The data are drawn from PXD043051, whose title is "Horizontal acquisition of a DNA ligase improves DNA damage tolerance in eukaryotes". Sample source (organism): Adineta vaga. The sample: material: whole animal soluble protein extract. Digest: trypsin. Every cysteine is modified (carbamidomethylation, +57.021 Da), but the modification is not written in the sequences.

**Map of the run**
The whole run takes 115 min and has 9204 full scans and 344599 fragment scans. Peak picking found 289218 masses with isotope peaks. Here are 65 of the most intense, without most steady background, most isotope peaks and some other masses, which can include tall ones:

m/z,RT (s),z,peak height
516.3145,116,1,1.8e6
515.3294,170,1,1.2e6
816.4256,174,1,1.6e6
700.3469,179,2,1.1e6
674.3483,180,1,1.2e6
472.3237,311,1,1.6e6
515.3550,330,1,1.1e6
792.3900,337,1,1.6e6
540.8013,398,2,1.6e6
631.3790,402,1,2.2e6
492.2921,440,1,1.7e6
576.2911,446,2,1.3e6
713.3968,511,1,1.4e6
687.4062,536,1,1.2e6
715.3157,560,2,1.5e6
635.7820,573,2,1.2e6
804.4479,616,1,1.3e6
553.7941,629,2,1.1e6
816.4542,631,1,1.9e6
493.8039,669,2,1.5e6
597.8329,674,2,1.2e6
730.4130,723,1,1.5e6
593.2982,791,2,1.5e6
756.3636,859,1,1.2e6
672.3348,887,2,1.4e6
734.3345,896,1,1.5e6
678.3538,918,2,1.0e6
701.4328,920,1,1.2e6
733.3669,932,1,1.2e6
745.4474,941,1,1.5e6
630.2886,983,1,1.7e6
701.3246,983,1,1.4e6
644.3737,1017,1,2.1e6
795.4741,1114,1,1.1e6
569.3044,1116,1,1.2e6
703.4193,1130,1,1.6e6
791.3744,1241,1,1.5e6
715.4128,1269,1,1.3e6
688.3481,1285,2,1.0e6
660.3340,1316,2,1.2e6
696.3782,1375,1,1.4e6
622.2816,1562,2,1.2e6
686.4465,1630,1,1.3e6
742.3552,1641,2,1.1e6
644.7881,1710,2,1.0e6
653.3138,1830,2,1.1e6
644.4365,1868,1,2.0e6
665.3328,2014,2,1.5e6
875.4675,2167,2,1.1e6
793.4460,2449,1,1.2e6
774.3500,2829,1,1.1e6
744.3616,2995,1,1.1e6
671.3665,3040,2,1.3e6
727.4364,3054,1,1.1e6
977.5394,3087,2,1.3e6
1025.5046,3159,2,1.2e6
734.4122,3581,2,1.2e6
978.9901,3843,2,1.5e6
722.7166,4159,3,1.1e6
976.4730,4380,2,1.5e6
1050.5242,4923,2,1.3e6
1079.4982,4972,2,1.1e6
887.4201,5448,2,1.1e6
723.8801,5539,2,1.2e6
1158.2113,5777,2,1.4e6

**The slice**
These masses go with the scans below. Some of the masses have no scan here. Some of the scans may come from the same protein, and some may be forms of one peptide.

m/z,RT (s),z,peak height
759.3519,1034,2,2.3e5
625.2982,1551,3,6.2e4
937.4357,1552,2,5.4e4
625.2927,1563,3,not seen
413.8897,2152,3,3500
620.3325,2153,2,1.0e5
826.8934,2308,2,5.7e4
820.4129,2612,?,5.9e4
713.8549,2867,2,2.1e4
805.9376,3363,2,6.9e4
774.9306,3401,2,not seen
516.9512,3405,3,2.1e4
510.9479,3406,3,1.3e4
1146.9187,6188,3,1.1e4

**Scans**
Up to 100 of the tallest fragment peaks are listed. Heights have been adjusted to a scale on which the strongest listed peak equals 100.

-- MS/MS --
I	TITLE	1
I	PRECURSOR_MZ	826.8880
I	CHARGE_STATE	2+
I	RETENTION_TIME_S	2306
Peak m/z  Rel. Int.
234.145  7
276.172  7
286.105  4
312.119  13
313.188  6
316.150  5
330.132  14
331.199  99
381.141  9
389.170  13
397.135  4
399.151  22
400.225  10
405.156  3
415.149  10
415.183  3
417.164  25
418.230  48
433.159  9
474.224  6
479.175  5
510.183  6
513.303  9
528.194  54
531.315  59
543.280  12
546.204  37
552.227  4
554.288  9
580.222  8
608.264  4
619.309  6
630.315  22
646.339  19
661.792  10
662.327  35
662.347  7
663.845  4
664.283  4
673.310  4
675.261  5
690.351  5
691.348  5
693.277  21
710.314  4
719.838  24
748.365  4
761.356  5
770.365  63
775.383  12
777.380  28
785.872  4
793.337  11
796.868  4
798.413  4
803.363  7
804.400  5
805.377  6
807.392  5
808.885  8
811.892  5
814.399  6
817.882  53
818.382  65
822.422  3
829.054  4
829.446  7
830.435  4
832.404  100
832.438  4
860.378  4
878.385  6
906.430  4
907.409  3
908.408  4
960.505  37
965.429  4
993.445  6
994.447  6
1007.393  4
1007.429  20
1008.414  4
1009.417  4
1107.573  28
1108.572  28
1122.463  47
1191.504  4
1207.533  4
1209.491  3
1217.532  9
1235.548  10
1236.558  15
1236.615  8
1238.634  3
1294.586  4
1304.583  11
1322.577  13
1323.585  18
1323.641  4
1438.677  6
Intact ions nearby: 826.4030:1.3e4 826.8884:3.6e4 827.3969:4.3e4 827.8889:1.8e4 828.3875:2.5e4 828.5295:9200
Top hit: [Acetyl]-ATDSEFKGEDISPSK
Confidence: 0.99
Peak labels:
| m/z | ion |
|---|---|
| 234.145 | y2 |
| 331.199 | y3 |
| 418.230 | y4 |
| 531.315 | y5 |
| 646.339 | y6 |
| 775.383 | y7 |
| 832.404 | y8 |
| 960.505 | y9 |
| 1107.573 | y10 |
| 554.288 | y10++ |
| 1236.615 | y11 |
| 1323.641 | y12 |
| 662.327 | y12++ |
| 1438.677 | y13 |
| 719.838 | y13++ |
| 770.365 | y14++ |
| 330.132 | b3 |
| 417.164 | b4 |
| 546.204 | b5 |
| 693.277 | b6 |
| 878.385 | b8 |
| 1007.429 | b9 |
| 1122.463 | b10 |
| 1235.548 | b11 |
| 1322.577 | b12 |
| 661.792 | b12++ |
| 710.314 | b13++ |
| 313.188 | y3-H2O |
| 400.225 | y4-H2O |
| 513.303 | y5-H2O |
| 814.399 | y8-H2O |
| 761.356 | y14-H2O++ |
| 312.119 | b3-H2O |
| 399.151 | b4-H2O |
| 528.194 | b5-H2O |
| 675.261 | b6-H2O |
| 803.363 | b7-H2O |
| 860.378 | b8-H2O |
| 1217.532 | b11-H2O |
| 1304.583 | b12-H2O |
| 389.170 | a4 |
| 1294.586 | a12 |
| 817.882 | precursor-H2O++ |
| 818.382 | precursor-NH3++ |
| 276.172 | int. FK |
| 316.150 | int. DIS |
| 415.183 | int. GEDI |
| 433.159 | int. TDSE |
| 479.175 | int. DSEF |
| 1108.572 | y10 isotope |
| 1323.585 | b12 isotope |

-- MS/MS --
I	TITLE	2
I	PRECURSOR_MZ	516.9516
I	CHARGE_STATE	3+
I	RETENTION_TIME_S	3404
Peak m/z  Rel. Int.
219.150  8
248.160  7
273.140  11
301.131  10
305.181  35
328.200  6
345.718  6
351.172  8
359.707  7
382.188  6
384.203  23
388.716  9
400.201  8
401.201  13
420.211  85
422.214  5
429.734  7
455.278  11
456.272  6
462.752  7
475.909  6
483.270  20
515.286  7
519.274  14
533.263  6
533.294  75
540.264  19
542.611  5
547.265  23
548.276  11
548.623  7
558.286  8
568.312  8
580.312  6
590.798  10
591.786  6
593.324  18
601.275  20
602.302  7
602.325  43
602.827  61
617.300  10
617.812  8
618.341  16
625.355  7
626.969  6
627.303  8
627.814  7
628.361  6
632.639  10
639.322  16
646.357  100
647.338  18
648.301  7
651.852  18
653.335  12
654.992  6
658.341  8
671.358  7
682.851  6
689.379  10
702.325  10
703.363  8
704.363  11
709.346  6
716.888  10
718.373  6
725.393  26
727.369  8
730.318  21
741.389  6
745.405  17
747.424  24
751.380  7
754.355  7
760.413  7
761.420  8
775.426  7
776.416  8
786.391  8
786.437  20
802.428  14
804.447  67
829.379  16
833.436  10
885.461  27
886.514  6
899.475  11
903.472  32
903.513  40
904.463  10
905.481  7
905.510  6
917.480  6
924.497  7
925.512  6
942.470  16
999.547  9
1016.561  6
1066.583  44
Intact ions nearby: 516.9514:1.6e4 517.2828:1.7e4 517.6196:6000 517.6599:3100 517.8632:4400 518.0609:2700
Top hit: VFVHYVGTLLDGTK
Confidence: 0.99
Peak labels:
| m/z | ion |
|---|---|
| 248.160 | y2 |
| 305.181 | y3 |
| 420.211 | y4 |
| 533.294 | y5 |
| 747.424 | y7 |
| 804.447 | y8 |
| 903.513 | y9 |
| 1066.583 | y10 |
| 602.325 | y11++ |
| 651.852 | y12++ |
| 725.393 | y13++ |
| 483.270 | b4 |
| 745.405 | b6 |
| 802.428 | b7 |
| 903.472 | b8 |
| 1016.561 | b9 |
| 515.286 | y5-H2O |
| 628.361 | y6-H2O |
| 786.437 | y8-H2O |
| 593.324 | y11-H2O++ |
| 716.888 | y13-NH3++ |
| 328.200 | b3-H2O |
| 885.461 | b8-H2O |
| 219.150 | a2 |
| 455.278 | a4 |
| 301.131 | int. HY |
| 384.203 | int. FVH |
| 400.201 | int. VHY |
| 547.265 | int. FVHY |
| 602.827 | y11++ isotope |

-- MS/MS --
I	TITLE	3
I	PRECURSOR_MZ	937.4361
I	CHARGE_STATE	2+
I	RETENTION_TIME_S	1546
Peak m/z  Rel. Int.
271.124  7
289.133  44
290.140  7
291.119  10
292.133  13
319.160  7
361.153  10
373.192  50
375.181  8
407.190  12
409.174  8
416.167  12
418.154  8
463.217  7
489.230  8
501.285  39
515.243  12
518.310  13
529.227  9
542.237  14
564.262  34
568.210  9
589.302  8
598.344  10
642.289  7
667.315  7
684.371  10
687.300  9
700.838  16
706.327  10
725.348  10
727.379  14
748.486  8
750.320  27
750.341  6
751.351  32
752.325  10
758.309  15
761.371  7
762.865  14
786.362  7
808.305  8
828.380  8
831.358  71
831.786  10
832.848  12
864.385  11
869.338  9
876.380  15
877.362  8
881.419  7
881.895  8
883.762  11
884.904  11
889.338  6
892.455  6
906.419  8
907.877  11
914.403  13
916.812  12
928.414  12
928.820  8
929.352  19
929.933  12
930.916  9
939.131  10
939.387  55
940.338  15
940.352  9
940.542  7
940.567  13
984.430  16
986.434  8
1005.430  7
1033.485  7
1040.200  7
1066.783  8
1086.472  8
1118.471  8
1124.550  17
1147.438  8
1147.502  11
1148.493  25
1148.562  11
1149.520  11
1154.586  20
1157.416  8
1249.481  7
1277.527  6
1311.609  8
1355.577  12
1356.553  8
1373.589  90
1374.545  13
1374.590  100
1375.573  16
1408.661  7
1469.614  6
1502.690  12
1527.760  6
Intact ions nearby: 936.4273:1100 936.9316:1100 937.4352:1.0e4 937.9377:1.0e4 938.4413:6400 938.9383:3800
Top hit: LVCKPEYAYGETGSGDK
Confidence: 0.99
Peak labels:
| m/z | ion |
|---|---|
| 319.160 | y3 |
| 463.217 | y5 |
| 564.262 | y6 |
| 750.320 | y8 |
| 984.430 | y10 |
| 1147.502 | y11 |
| 1373.589 | y13 |
| 687.300 | y13++ |
| 751.351 | y14++ |
| 831.358 | y15++ |
| 373.192 | b3 |
| 501.285 | b4 |
| 598.344 | b5 |
| 727.379 | b6 |
| 1124.550 | b9 |
| 706.327 | b12++ |
| 864.385 | b16++ |
| 1355.577 | y13-H2O |
| 1356.553 | y13-NH3 |
| 928.414 | precursor-H2O++ |
| 292.133 | int. AYG |
| 1374.590 | y13 isotope |

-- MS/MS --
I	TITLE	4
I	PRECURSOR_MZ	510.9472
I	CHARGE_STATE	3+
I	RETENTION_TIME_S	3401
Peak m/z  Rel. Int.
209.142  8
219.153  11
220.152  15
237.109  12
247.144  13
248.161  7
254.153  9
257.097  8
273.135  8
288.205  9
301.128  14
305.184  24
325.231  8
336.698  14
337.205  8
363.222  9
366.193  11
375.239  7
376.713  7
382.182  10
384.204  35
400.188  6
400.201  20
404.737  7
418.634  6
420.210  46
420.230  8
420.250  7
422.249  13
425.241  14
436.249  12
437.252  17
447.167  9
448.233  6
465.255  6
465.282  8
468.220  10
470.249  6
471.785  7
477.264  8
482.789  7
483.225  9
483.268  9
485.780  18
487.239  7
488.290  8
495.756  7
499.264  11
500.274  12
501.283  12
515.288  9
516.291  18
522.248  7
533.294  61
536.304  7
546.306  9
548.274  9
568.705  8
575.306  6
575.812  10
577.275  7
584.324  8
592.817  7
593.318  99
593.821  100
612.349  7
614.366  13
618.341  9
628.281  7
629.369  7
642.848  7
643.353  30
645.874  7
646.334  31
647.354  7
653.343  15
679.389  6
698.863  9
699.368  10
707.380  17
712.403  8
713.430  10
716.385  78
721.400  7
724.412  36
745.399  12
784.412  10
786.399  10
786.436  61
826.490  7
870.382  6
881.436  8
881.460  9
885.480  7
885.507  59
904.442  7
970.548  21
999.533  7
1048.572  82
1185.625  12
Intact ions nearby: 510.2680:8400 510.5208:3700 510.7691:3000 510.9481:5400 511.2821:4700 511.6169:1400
Relative to scan 2, this peptide measures about 18.01 Da lighter. Shared peaks include scan 2's b4, b6, y2, y3, y4 and y5. Shifted by that mass, divided by the ion's charge: scan 2's y8 to 786.436, y9 to 885.507, y10 to 1048.572, y11++ to 593.318, y12++ to 642.848.
Top hit: VFVHYVGT[Dehydrated]LLDGTK
Confidence: 0.80
Peak labels:
| m/z | ion |
|---|---|
| 248.161 | y2 |
| 305.184 | y3 |
| 420.210 | y4 |
| 533.294 | y5 |
| 786.436 | y8 |
| 885.507 | y9 |
| 1048.572 | y10 |
| 1185.625 | y11 |
| 593.318 | y11++ |
| 642.848 | y12++ |
| 716.385 | y13++ |
| 247.144 | b2 |
| 483.268 | b4 |
| 646.334 | b5 |
| 745.399 | b6 |
| 515.288 | y5-H2O |
| 707.380 | y13-H2O++ |
| 784.412 | b7-H2O |
| 219.153 | a2 |
| 618.341 | a5 |
| 273.135 | int. HY-CO |
| 301.128 | int. HY |
| 384.204 | int. FVH |
| 400.201 | int. VHY |
| 425.241 | int. T[Dehydrated]LLD |
| 499.264 | int. VHYV |
| 593.821 | y11++ isotope |

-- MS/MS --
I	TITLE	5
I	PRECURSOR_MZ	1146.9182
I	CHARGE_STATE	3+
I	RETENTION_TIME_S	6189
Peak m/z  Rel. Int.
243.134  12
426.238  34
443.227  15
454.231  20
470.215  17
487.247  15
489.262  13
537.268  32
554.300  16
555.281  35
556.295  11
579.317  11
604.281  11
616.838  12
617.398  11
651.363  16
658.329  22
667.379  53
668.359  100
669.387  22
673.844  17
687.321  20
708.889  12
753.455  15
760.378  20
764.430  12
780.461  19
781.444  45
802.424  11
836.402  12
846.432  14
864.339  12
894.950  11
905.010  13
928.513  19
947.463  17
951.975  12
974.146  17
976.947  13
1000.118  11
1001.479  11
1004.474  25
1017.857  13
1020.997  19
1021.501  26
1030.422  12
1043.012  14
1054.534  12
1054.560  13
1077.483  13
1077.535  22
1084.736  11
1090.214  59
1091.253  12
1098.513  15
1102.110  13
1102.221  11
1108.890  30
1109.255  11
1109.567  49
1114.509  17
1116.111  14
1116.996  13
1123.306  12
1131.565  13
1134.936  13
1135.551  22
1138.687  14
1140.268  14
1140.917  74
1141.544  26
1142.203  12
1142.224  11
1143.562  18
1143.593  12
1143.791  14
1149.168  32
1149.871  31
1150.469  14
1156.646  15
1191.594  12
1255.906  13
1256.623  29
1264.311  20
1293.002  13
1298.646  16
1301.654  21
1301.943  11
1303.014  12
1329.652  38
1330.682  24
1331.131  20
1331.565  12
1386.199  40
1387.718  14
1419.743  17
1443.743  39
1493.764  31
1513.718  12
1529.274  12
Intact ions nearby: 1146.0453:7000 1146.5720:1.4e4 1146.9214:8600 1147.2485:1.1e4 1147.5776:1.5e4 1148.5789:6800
Top hit: IGPN[Deamidated]ATLIFEVELFDFIGDDISEGKDQSVLR
Confidence: 0.75
Peak labels:
| m/z | ion |
|---|---|
| 673.844 | y12++ |
| 947.463 | y17++ |
| 1020.997 | y18++ |
| 1077.535 | y19++ |
| 1191.594 | y21++ |
| 1329.652 | y23++ |
| 1386.199 | y24++ |
| 1090.214 | y29+++ |
| 454.231 | b5 |
| 555.281 | b6 |
| 668.359 | b7 |
| 781.444 | b8 |
| 928.513 | b9 |
| 1156.646 | b11 |
| 537.268 | b6-H2O |
| 764.430 | b8-NH3 |
| 426.238 | a5 |
| 753.455 | a8 |
| 1140.917 | precursor-H2O+++ |
| 1021.501 | y18++ isotope |

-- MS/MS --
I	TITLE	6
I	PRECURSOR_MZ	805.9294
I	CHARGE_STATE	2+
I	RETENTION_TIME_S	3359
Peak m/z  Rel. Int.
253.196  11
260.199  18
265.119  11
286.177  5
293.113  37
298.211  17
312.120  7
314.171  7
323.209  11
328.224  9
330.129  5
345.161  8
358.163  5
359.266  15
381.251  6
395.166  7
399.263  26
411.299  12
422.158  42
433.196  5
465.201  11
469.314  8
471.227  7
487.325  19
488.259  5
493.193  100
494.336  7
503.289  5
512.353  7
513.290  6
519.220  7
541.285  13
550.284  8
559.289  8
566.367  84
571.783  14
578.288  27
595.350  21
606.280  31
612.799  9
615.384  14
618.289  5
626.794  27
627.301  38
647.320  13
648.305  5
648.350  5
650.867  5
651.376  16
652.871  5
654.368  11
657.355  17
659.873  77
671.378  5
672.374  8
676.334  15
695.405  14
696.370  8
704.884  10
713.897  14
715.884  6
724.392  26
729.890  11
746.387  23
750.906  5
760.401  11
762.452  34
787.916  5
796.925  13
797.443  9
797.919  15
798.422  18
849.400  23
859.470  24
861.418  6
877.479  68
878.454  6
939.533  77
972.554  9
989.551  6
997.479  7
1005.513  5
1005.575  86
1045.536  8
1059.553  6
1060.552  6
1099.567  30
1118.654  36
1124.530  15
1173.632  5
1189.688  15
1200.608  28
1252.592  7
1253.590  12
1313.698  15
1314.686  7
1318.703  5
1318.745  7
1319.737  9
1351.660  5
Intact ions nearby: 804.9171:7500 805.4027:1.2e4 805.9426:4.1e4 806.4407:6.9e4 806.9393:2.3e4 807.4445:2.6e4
Top hit: YEEAIKDFQQVLK
Confidence: 0.99
Peak labels:
| m/z | ion |
|---|---|
| 260.199 | y2 |
| 359.266 | y3 |
| 487.325 | y4 |
| 615.384 | y5 |
| 762.452 | y6 |
| 877.479 | y7 |
| 1005.575 | y8 |
| 503.289 | y8++ |
| 1118.654 | y9 |
| 1189.688 | y10 |
| 595.350 | y10++ |
| 1318.745 | y11 |
| 659.873 | y11++ |
| 724.392 | y12++ |
| 293.113 | b2 |
| 422.158 | b3 |
| 493.193 | b4 |
| 606.280 | b5 |
| 849.400 | b7 |
| 1124.530 | b9 |
| 1252.592 | b10 |
| 626.794 | b10++ |
| 1351.660 | b11 |
| 676.334 | b11++ |
| 469.314 | y4-H2O |
| 859.470 | y7-H2O |
| 650.867 | y11-H2O++ |
| 715.884 | y12-NH3++ |
| 618.289 | b10-NH3++ |
| 265.119 | a2 |
| 465.201 | a4 |
| 796.925 | precursor-H2O++ |
| 312.120 | int. EEA-H2O |
| 314.171 | int. EAI |
| 330.129 | int. EEA |
| 519.220 | int. DFQQ |
| 627.301 | b10++ isotope |

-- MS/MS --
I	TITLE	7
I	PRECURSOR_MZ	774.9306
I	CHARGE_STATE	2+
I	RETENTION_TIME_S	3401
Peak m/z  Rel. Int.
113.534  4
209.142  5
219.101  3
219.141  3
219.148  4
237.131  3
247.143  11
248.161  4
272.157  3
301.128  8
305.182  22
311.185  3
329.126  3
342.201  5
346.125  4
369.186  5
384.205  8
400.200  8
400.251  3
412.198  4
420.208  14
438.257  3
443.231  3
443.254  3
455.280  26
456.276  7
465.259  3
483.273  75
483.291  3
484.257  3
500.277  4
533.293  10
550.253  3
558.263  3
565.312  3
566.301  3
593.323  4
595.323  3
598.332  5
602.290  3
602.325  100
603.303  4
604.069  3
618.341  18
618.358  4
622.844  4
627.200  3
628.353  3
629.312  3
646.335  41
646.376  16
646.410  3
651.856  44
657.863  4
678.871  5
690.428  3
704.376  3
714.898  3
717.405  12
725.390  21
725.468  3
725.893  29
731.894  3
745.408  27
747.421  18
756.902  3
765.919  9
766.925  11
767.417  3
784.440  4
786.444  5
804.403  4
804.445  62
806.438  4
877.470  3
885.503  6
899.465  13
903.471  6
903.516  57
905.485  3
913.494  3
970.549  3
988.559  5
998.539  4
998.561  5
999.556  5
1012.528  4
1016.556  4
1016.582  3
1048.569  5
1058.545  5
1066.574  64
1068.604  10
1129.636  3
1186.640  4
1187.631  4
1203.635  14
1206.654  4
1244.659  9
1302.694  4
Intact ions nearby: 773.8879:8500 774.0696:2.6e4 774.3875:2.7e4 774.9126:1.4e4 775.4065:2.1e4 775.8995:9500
Same neutral mass as scan 2, in a different charge state and at about the same time. The peaks in common include that scan's y5, y7, y8, y9, y10, y11++, y12++ and y13++.
Top hit: VFVHYVGTLLDGTK
Confidence: 0.99
Peak labels:
| m/z | ion |
|---|---|
| 248.161 | y2 |
| 305.182 | y3 |
| 420.208 | y4 |
| 533.293 | y5 |
| 646.376 | y6 |
| 747.421 | y7 |
| 804.445 | y8 |
| 903.516 | y9 |
| 1066.574 | y10 |
| 1203.635 | y11 |
| 602.325 | y11++ |
| 1302.694 | y12 |
| 651.856 | y12++ |
| 725.390 | y13++ |
| 247.143 | b2 |
| 483.273 | b4 |
| 646.335 | b5 |
| 745.408 | b6 |
| 903.471 | b8 |
| 1016.556 | b9 |
| 1129.636 | b10 |
| 1244.659 | b11 |
| 885.503 | y9-H2O |
| 443.254 | y9-H2O++ |
| 1048.569 | y10-H2O |
| 465.259 | b4-H2O |
| 443.231 | b8-H2O++ |
| 998.539 | b9-H2O |
| 219.148 | a2 |
| 618.341 | a5 |
| 717.405 | a6 |
| 988.559 | a9 |
| 765.919 | precursor-H2O++ |
| 301.128 | int. HY |
| 342.201 | int. LLD |
| 384.205 | int. FVH |
| 400.200 | int. VHY |
| 725.893 | y13++ isotope |

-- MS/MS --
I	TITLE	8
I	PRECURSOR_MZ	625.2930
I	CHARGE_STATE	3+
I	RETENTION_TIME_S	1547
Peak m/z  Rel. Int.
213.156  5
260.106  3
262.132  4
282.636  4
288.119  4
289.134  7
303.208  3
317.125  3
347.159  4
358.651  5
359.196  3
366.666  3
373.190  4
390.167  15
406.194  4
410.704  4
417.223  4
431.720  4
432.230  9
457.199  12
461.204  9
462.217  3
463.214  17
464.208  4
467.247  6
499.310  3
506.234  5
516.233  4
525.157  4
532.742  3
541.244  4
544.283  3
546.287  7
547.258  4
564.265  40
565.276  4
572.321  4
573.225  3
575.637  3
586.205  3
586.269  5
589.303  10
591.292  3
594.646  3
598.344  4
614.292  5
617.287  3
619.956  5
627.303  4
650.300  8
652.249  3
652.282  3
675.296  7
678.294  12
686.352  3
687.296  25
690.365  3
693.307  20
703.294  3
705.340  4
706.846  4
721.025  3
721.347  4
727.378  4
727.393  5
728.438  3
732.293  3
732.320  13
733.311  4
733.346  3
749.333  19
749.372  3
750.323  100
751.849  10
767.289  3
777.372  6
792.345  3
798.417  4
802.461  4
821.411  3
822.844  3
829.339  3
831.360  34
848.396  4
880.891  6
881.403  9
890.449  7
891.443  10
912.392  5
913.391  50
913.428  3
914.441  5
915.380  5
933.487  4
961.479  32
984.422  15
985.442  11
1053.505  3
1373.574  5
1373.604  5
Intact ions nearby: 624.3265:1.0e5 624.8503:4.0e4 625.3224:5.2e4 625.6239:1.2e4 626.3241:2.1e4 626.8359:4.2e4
The same neutral mass as scan 3, in a different charge state and at about the same time. Shared peaks include that scan's b6, y5, y6, y8, y10, y13, y13++ and y15++.
Top hit: LVCKPEYAYGETGSGDK
Confidence: 0.99
Peak labels:
| m/z | ion |
|---|---|
| 406.194 | y4 |
| 463.214 | y5 |
| 564.265 | y6 |
| 282.636 | y6++ |
| 693.307 | y7 |
| 347.159 | y7++ |
| 750.323 | y8 |
| 913.391 | y9 |
| 457.199 | y9++ |
| 984.422 | y10 |
| 1373.574 | y13 |
| 687.296 | y13++ |
| 831.360 | y15++ |
| 880.891 | y16++ |
| 213.156 | b2 |
| 373.190 | b3 |
| 598.344 | b5 |
| 727.378 | b6 |
| 890.449 | b7 |
| 961.479 | b8 |
| 591.292 | b10++ |
| 675.296 | y7-H2O |
| 732.320 | y8-H2O |
| 733.311 | y8-NH3 |
| 366.666 | y8-H2O++ |
| 678.294 | y13-H2O++ |
| 822.844 | y15-NH3++ |
| 933.487 | a8 |
| 260.106 | int. VC |
| 288.119 | int. GET |
| 289.134 | int. CK |
| 390.167 | int. PEY |
| 461.204 | int. PEYA |

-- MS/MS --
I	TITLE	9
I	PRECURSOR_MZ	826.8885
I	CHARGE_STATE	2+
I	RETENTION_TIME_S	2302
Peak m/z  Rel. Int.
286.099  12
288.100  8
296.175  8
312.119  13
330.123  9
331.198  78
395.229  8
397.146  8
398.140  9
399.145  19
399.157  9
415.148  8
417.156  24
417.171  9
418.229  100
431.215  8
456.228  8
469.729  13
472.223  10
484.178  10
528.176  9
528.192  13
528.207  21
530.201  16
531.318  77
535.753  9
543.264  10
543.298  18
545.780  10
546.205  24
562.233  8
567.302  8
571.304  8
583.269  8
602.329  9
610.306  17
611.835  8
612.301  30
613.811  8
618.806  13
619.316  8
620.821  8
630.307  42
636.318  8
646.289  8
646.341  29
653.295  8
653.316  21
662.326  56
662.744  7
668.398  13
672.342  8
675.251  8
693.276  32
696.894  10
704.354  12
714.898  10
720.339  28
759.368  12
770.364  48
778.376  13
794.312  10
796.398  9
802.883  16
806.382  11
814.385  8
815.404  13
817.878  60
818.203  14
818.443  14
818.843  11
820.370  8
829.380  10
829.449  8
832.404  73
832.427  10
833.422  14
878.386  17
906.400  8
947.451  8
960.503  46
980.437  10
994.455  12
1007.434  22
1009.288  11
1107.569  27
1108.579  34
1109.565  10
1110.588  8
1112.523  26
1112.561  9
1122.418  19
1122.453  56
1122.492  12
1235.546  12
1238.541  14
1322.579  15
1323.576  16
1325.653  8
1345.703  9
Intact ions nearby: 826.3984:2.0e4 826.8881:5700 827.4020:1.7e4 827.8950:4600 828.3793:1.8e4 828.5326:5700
Same precursor as scan 1 and at about the same time. The peaks in common include that scan's y4, y5, y6, y8, y9, y10, y12++ and y14++.
Top hit: [Acetyl]-ATDSEFKGEDISPSK
Confidence: 0.99
Peak labels:
| m/z | ion |
|---|---|
| 331.198 | y3 |
| 418.229 | y4 |
| 531.318 | y5 |
| 646.341 | y6 |
| 832.404 | y8 |
| 960.503 | y9 |
| 1107.569 | y10 |
| 618.806 | y11++ |
| 662.326 | y12++ |
| 770.364 | y14++ |
| 417.156 | b4 |
| 546.205 | b5 |
| 693.276 | b6 |
| 878.386 | b8 |
| 1007.434 | b9 |
| 1122.453 | b10 |
| 1235.546 | b11 |
| 1322.579 | b12 |
| 814.385 | y8-H2O |
| 545.780 | y10-NH3++ |
| 610.306 | y11-NH3++ |
| 653.316 | y12-H2O++ |
| 312.119 | b3-H2O |
| 399.157 | b4-H2O |
| 528.192 | b5-H2O |
| 817.878 | precursor-H2O++ |
| 1108.579 | y10 isotope |
| 1323.576 | b12 isotope |

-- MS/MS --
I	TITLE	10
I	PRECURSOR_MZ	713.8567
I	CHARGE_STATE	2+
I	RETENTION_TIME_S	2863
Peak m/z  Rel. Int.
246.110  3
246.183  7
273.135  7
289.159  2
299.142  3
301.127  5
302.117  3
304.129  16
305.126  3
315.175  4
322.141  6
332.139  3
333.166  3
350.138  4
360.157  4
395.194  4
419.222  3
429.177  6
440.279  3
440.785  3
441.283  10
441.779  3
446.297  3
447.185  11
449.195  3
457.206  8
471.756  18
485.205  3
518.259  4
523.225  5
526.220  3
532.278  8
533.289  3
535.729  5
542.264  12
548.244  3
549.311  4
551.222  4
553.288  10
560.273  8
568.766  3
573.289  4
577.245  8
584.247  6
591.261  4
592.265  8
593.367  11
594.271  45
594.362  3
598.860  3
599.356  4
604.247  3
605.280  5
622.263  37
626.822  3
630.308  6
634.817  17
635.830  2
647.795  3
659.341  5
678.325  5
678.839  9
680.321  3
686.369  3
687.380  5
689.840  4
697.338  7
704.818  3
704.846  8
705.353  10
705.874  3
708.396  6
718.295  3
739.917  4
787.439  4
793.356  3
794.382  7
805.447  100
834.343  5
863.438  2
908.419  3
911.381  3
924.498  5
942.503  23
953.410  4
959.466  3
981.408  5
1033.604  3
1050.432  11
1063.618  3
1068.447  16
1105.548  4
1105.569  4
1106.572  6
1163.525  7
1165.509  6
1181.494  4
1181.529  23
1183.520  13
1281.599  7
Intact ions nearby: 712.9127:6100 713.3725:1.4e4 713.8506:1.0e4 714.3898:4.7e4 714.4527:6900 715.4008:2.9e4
Top hit: ASYYHPSFDIVK
Confidence: 0.99
Peak labels:
| m/z | ion |
|---|---|
| 246.183 | y2 |
| 708.396 | y6 |
| 805.447 | y7 |
| 942.503 | y8 |
| 471.756 | y8++ |
| 1105.569 | y9 |
| 553.288 | y9++ |
| 634.817 | y10++ |
| 678.325 | y11++ |
| 322.141 | b3 |
| 485.205 | b4 |
| 622.263 | b5 |
| 360.157 | b6++ |
| 953.410 | b8 |
| 1068.447 | b9 |
| 1181.529 | b10 |
| 591.261 | b10++ |
| 787.439 | y7-H2O |
| 924.498 | y8-H2O |
| 304.129 | b3-H2O |
| 604.247 | b5-H2O |
| 1050.432 | b9-H2O |
| 1163.525 | b10-H2O |
| 457.206 | a4 |
| 594.271 | a5 |
| 704.846 | precursor-H2O++ |
| 705.353 | precursor-NH3++ |
| 273.135 | int. YH-CO |
| 301.127 | int. YH |
| 350.138 | int. SFD |
| 447.185 | int. PSFD |
| 551.222 | int. SYYH |
| 560.273 | int. PSFDI |
| 659.341 | int. PSFDIV |

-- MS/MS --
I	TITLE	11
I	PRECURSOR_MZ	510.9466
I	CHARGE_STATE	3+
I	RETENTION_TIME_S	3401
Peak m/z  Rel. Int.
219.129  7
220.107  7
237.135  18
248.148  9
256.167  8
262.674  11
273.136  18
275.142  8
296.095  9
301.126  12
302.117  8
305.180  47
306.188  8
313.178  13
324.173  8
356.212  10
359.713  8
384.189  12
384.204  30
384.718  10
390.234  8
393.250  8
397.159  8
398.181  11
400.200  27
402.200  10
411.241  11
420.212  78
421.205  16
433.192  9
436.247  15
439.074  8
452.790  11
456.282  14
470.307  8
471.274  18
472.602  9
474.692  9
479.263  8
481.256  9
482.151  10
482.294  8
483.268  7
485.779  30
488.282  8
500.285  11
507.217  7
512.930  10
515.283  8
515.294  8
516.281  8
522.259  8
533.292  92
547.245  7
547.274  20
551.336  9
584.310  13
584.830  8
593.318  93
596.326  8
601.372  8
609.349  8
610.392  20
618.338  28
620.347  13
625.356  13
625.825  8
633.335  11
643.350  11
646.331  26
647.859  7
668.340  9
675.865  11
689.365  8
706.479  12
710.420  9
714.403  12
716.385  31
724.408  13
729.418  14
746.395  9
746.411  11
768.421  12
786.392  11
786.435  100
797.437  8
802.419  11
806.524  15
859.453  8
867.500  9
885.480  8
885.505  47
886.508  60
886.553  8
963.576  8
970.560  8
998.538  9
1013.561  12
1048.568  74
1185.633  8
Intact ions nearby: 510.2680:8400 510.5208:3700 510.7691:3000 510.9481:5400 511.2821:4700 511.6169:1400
Against scan 2, the neutral mass is about 18.01 Da lighter. The peaks in common include scan 2's b4, b7, y3, y4 and y5. Moved by the same mass: scan 2's b9 to 998.538, y7 to 729.418, y8 to 786.435, y9 to 885.505, y10 to 1048.568.
Top hit: VFVHYVGT[Dehydrated]LLDGTK
Confidence: 0.85
Peak labels:
| m/z | ion |
|---|---|
| 305.180 | y3 |
| 420.212 | y4 |
| 533.292 | y5 |
| 729.418 | y7 |
| 786.435 | y8 |
| 885.505 | y9 |
| 1048.568 | y10 |
| 1185.633 | y11 |
| 593.318 | y11++ |
| 716.385 | y13++ |
| 483.268 | b4 |
| 646.331 | b5 |
| 802.419 | b7 |
| 998.538 | b9 |
| 402.200 | y4-H2O |
| 515.283 | y5-H2O |
| 356.212 | y7-H2O++ |
| 768.421 | y8-H2O |
| 384.718 | y8-H2O++ |
| 867.500 | y9-H2O |
| 516.281 | y10-NH3++ |
| 584.310 | y11-H2O++ |
| 633.335 | b12-H2O++ |
| 618.338 | a5 |
| 237.135 | int. VH |
| 384.204 | int. FVH |
| 400.200 | int. VHY |

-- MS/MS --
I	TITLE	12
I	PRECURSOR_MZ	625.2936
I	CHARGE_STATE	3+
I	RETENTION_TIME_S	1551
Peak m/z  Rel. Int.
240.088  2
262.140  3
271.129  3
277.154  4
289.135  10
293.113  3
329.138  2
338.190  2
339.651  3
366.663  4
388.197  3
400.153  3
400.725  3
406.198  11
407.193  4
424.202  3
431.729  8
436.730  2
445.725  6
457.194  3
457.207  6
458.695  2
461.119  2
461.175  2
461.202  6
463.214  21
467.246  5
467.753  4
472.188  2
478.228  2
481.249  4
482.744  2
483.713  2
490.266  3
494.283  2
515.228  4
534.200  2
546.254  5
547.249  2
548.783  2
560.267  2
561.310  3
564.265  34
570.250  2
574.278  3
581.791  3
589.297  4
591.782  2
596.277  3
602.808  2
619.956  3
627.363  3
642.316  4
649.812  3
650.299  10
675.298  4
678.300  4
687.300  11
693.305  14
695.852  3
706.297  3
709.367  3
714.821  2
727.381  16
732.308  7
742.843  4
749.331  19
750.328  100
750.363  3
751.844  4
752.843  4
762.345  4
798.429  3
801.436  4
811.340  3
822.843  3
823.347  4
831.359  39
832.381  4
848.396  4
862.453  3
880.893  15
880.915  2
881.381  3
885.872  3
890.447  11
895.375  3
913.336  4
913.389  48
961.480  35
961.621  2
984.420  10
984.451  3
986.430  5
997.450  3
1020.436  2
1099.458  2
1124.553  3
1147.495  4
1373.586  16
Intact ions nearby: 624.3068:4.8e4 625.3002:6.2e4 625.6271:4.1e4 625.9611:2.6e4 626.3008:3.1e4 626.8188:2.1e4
Same neutral mass as scan 3, at another charge and at about the same time. Shared peaks include that scan's y5, y6, y8, y10, y11, y13, y13++ and y15++.
Top hit: LVCKPEYAYGETGSGDK
Confidence: 0.99
Peak labels:
| m/z | ion |
|---|---|
| 262.140 | y2 |
| 406.198 | y4 |
| 463.214 | y5 |
| 564.265 | y6 |
| 693.305 | y7 |
| 750.328 | y8 |
| 913.389 | y9 |
| 457.194 | y9++ |
| 984.420 | y10 |
| 1147.495 | y11 |
| 1373.586 | y13 |
| 687.300 | y13++ |
| 831.359 | y15++ |
| 880.893 | y16++ |
| 727.381 | b6 |
| 890.447 | b7 |
| 445.725 | b7++ |
| 961.480 | b8 |
| 481.249 | b8++ |
| 1124.553 | b9 |
| 546.254 | y6-H2O |
| 675.298 | y7-H2O |
| 732.308 | y8-H2O |
| 366.663 | y8-H2O++ |
| 895.375 | y9-H2O |
| 483.713 | y10-H2O++ |
| 678.300 | y13-H2O++ |
| 822.843 | y15-NH3++ |
| 709.367 | b6-H2O |
| 862.453 | a7 |
| 289.135 | int. CK |
| 293.113 | int. EY |
| 461.202 | int. PEYA |
| 515.228 | int. CKPE |
| 823.347 | y15-NH3++ isotope |

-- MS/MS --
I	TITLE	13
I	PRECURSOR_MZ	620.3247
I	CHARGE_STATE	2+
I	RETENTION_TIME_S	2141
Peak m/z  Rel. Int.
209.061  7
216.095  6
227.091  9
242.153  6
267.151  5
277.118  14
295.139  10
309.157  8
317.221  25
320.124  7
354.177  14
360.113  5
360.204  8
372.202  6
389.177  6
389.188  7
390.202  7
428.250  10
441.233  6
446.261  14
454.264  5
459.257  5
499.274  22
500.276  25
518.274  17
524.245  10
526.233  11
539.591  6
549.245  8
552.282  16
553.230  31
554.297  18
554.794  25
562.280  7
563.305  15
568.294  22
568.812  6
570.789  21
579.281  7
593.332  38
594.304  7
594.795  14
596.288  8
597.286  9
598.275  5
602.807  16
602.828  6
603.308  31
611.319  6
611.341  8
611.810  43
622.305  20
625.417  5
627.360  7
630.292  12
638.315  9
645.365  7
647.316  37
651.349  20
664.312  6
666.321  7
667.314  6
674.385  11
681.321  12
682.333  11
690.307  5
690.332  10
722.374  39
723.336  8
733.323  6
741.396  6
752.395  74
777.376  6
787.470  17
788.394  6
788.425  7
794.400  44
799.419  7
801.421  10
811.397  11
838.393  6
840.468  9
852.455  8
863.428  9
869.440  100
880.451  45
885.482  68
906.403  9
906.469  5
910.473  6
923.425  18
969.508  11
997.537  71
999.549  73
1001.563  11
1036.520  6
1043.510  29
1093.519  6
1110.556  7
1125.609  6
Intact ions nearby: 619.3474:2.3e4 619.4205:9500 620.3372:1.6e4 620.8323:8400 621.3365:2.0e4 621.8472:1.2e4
Top hit: NQKFEFEIGK
Confidence: 0.99
Peak labels:
| m/z | ion |
|---|---|
| 317.221 | y3 |
| 446.261 | y4 |
| 593.332 | y5 |
| 722.374 | y6 |
| 869.440 | y7 |
| 997.537 | y8 |
| 499.274 | y8++ |
| 1125.609 | y9 |
| 563.305 | y9++ |
| 518.274 | b4 |
| 647.316 | b5 |
| 923.425 | b7 |
| 1036.520 | b8 |
| 1093.519 | b9 |
| 428.250 | y4-H2O |
| 554.297 | y9-H2O++ |
| 554.794 | y9-NH3++ |
| 354.177 | b3-NH3 |
| 630.292 | b5-NH3 |
| 389.177 | b6-NH3++ |
| 906.403 | b7-NH3 |
| 611.319 | precursor-H2O++ |
| 611.810 | precursor-NH3++ |
| 390.202 | int. FEI |
| 552.282 | int. KFEF |
| 553.230 | int. FEFE |

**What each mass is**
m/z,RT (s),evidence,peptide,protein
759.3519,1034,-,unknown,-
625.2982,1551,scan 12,LVCKPEYAYGETGSGDK,peptidylprolyl isomerase (A0A815H5Z4)
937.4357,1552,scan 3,LVCKPEYAYGETGSGDK,peptidylprolyl isomerase (A0A815H5Z4)
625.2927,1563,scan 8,LVCKPEYAYGETGSGDK,peptidylprolyl isomerase (A0A815H5Z4)
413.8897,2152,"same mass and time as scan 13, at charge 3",NQKFEFEIGK,peptidylprolyl isomerase (A0A815H5Z4)
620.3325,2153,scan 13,NQKFEFEIGK,peptidylprolyl isomerase (A0A815H5Z4)
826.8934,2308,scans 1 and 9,[Acetyl]-ATDSEFKGEDISPSK,peptidylprolyl isomerase (A0A815H5Z4)
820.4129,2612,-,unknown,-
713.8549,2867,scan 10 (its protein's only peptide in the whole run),ASYYHPSFDIVK,NHL repeat containing protein (A0A819T179) (rests on one peptide)
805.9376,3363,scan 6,YEEAIKDFQQVLK,peptidylprolyl isomerase (A0A815H5Z4)
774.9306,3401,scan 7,VFVHYVGTLLDGTK,peptidylprolyl isomerase (A0A815H5Z4)
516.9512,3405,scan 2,VFVHYVGTLLDGTK,peptidylprolyl isomerase (A0A815H5Z4)
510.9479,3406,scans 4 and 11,VFVHYVGT[Dehydrated]LLDGTK,peptidylprolyl isomerase (A0A815H5Z4)
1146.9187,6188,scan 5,IGPN[Deamidated]ATLIFEVELFDFIGDDISEGKDQSVLR (uncertain),"peptidylprolyl isomerase (A0A815H5Z4), if the peptide is right"

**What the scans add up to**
- Scans 1, 2, 3, 6, 7, 8, 9, 11, 12 and 13: 5 peptides of peptidylprolyl isomerase (XAT740_LOCUS31414, A0A815H5Z4, Adineta ricciae). These scans cover residues 2-16, 40-53, 61-70, 92-108 and 353-365 of its 432 residues. Scans 4 and 5 may belong here too.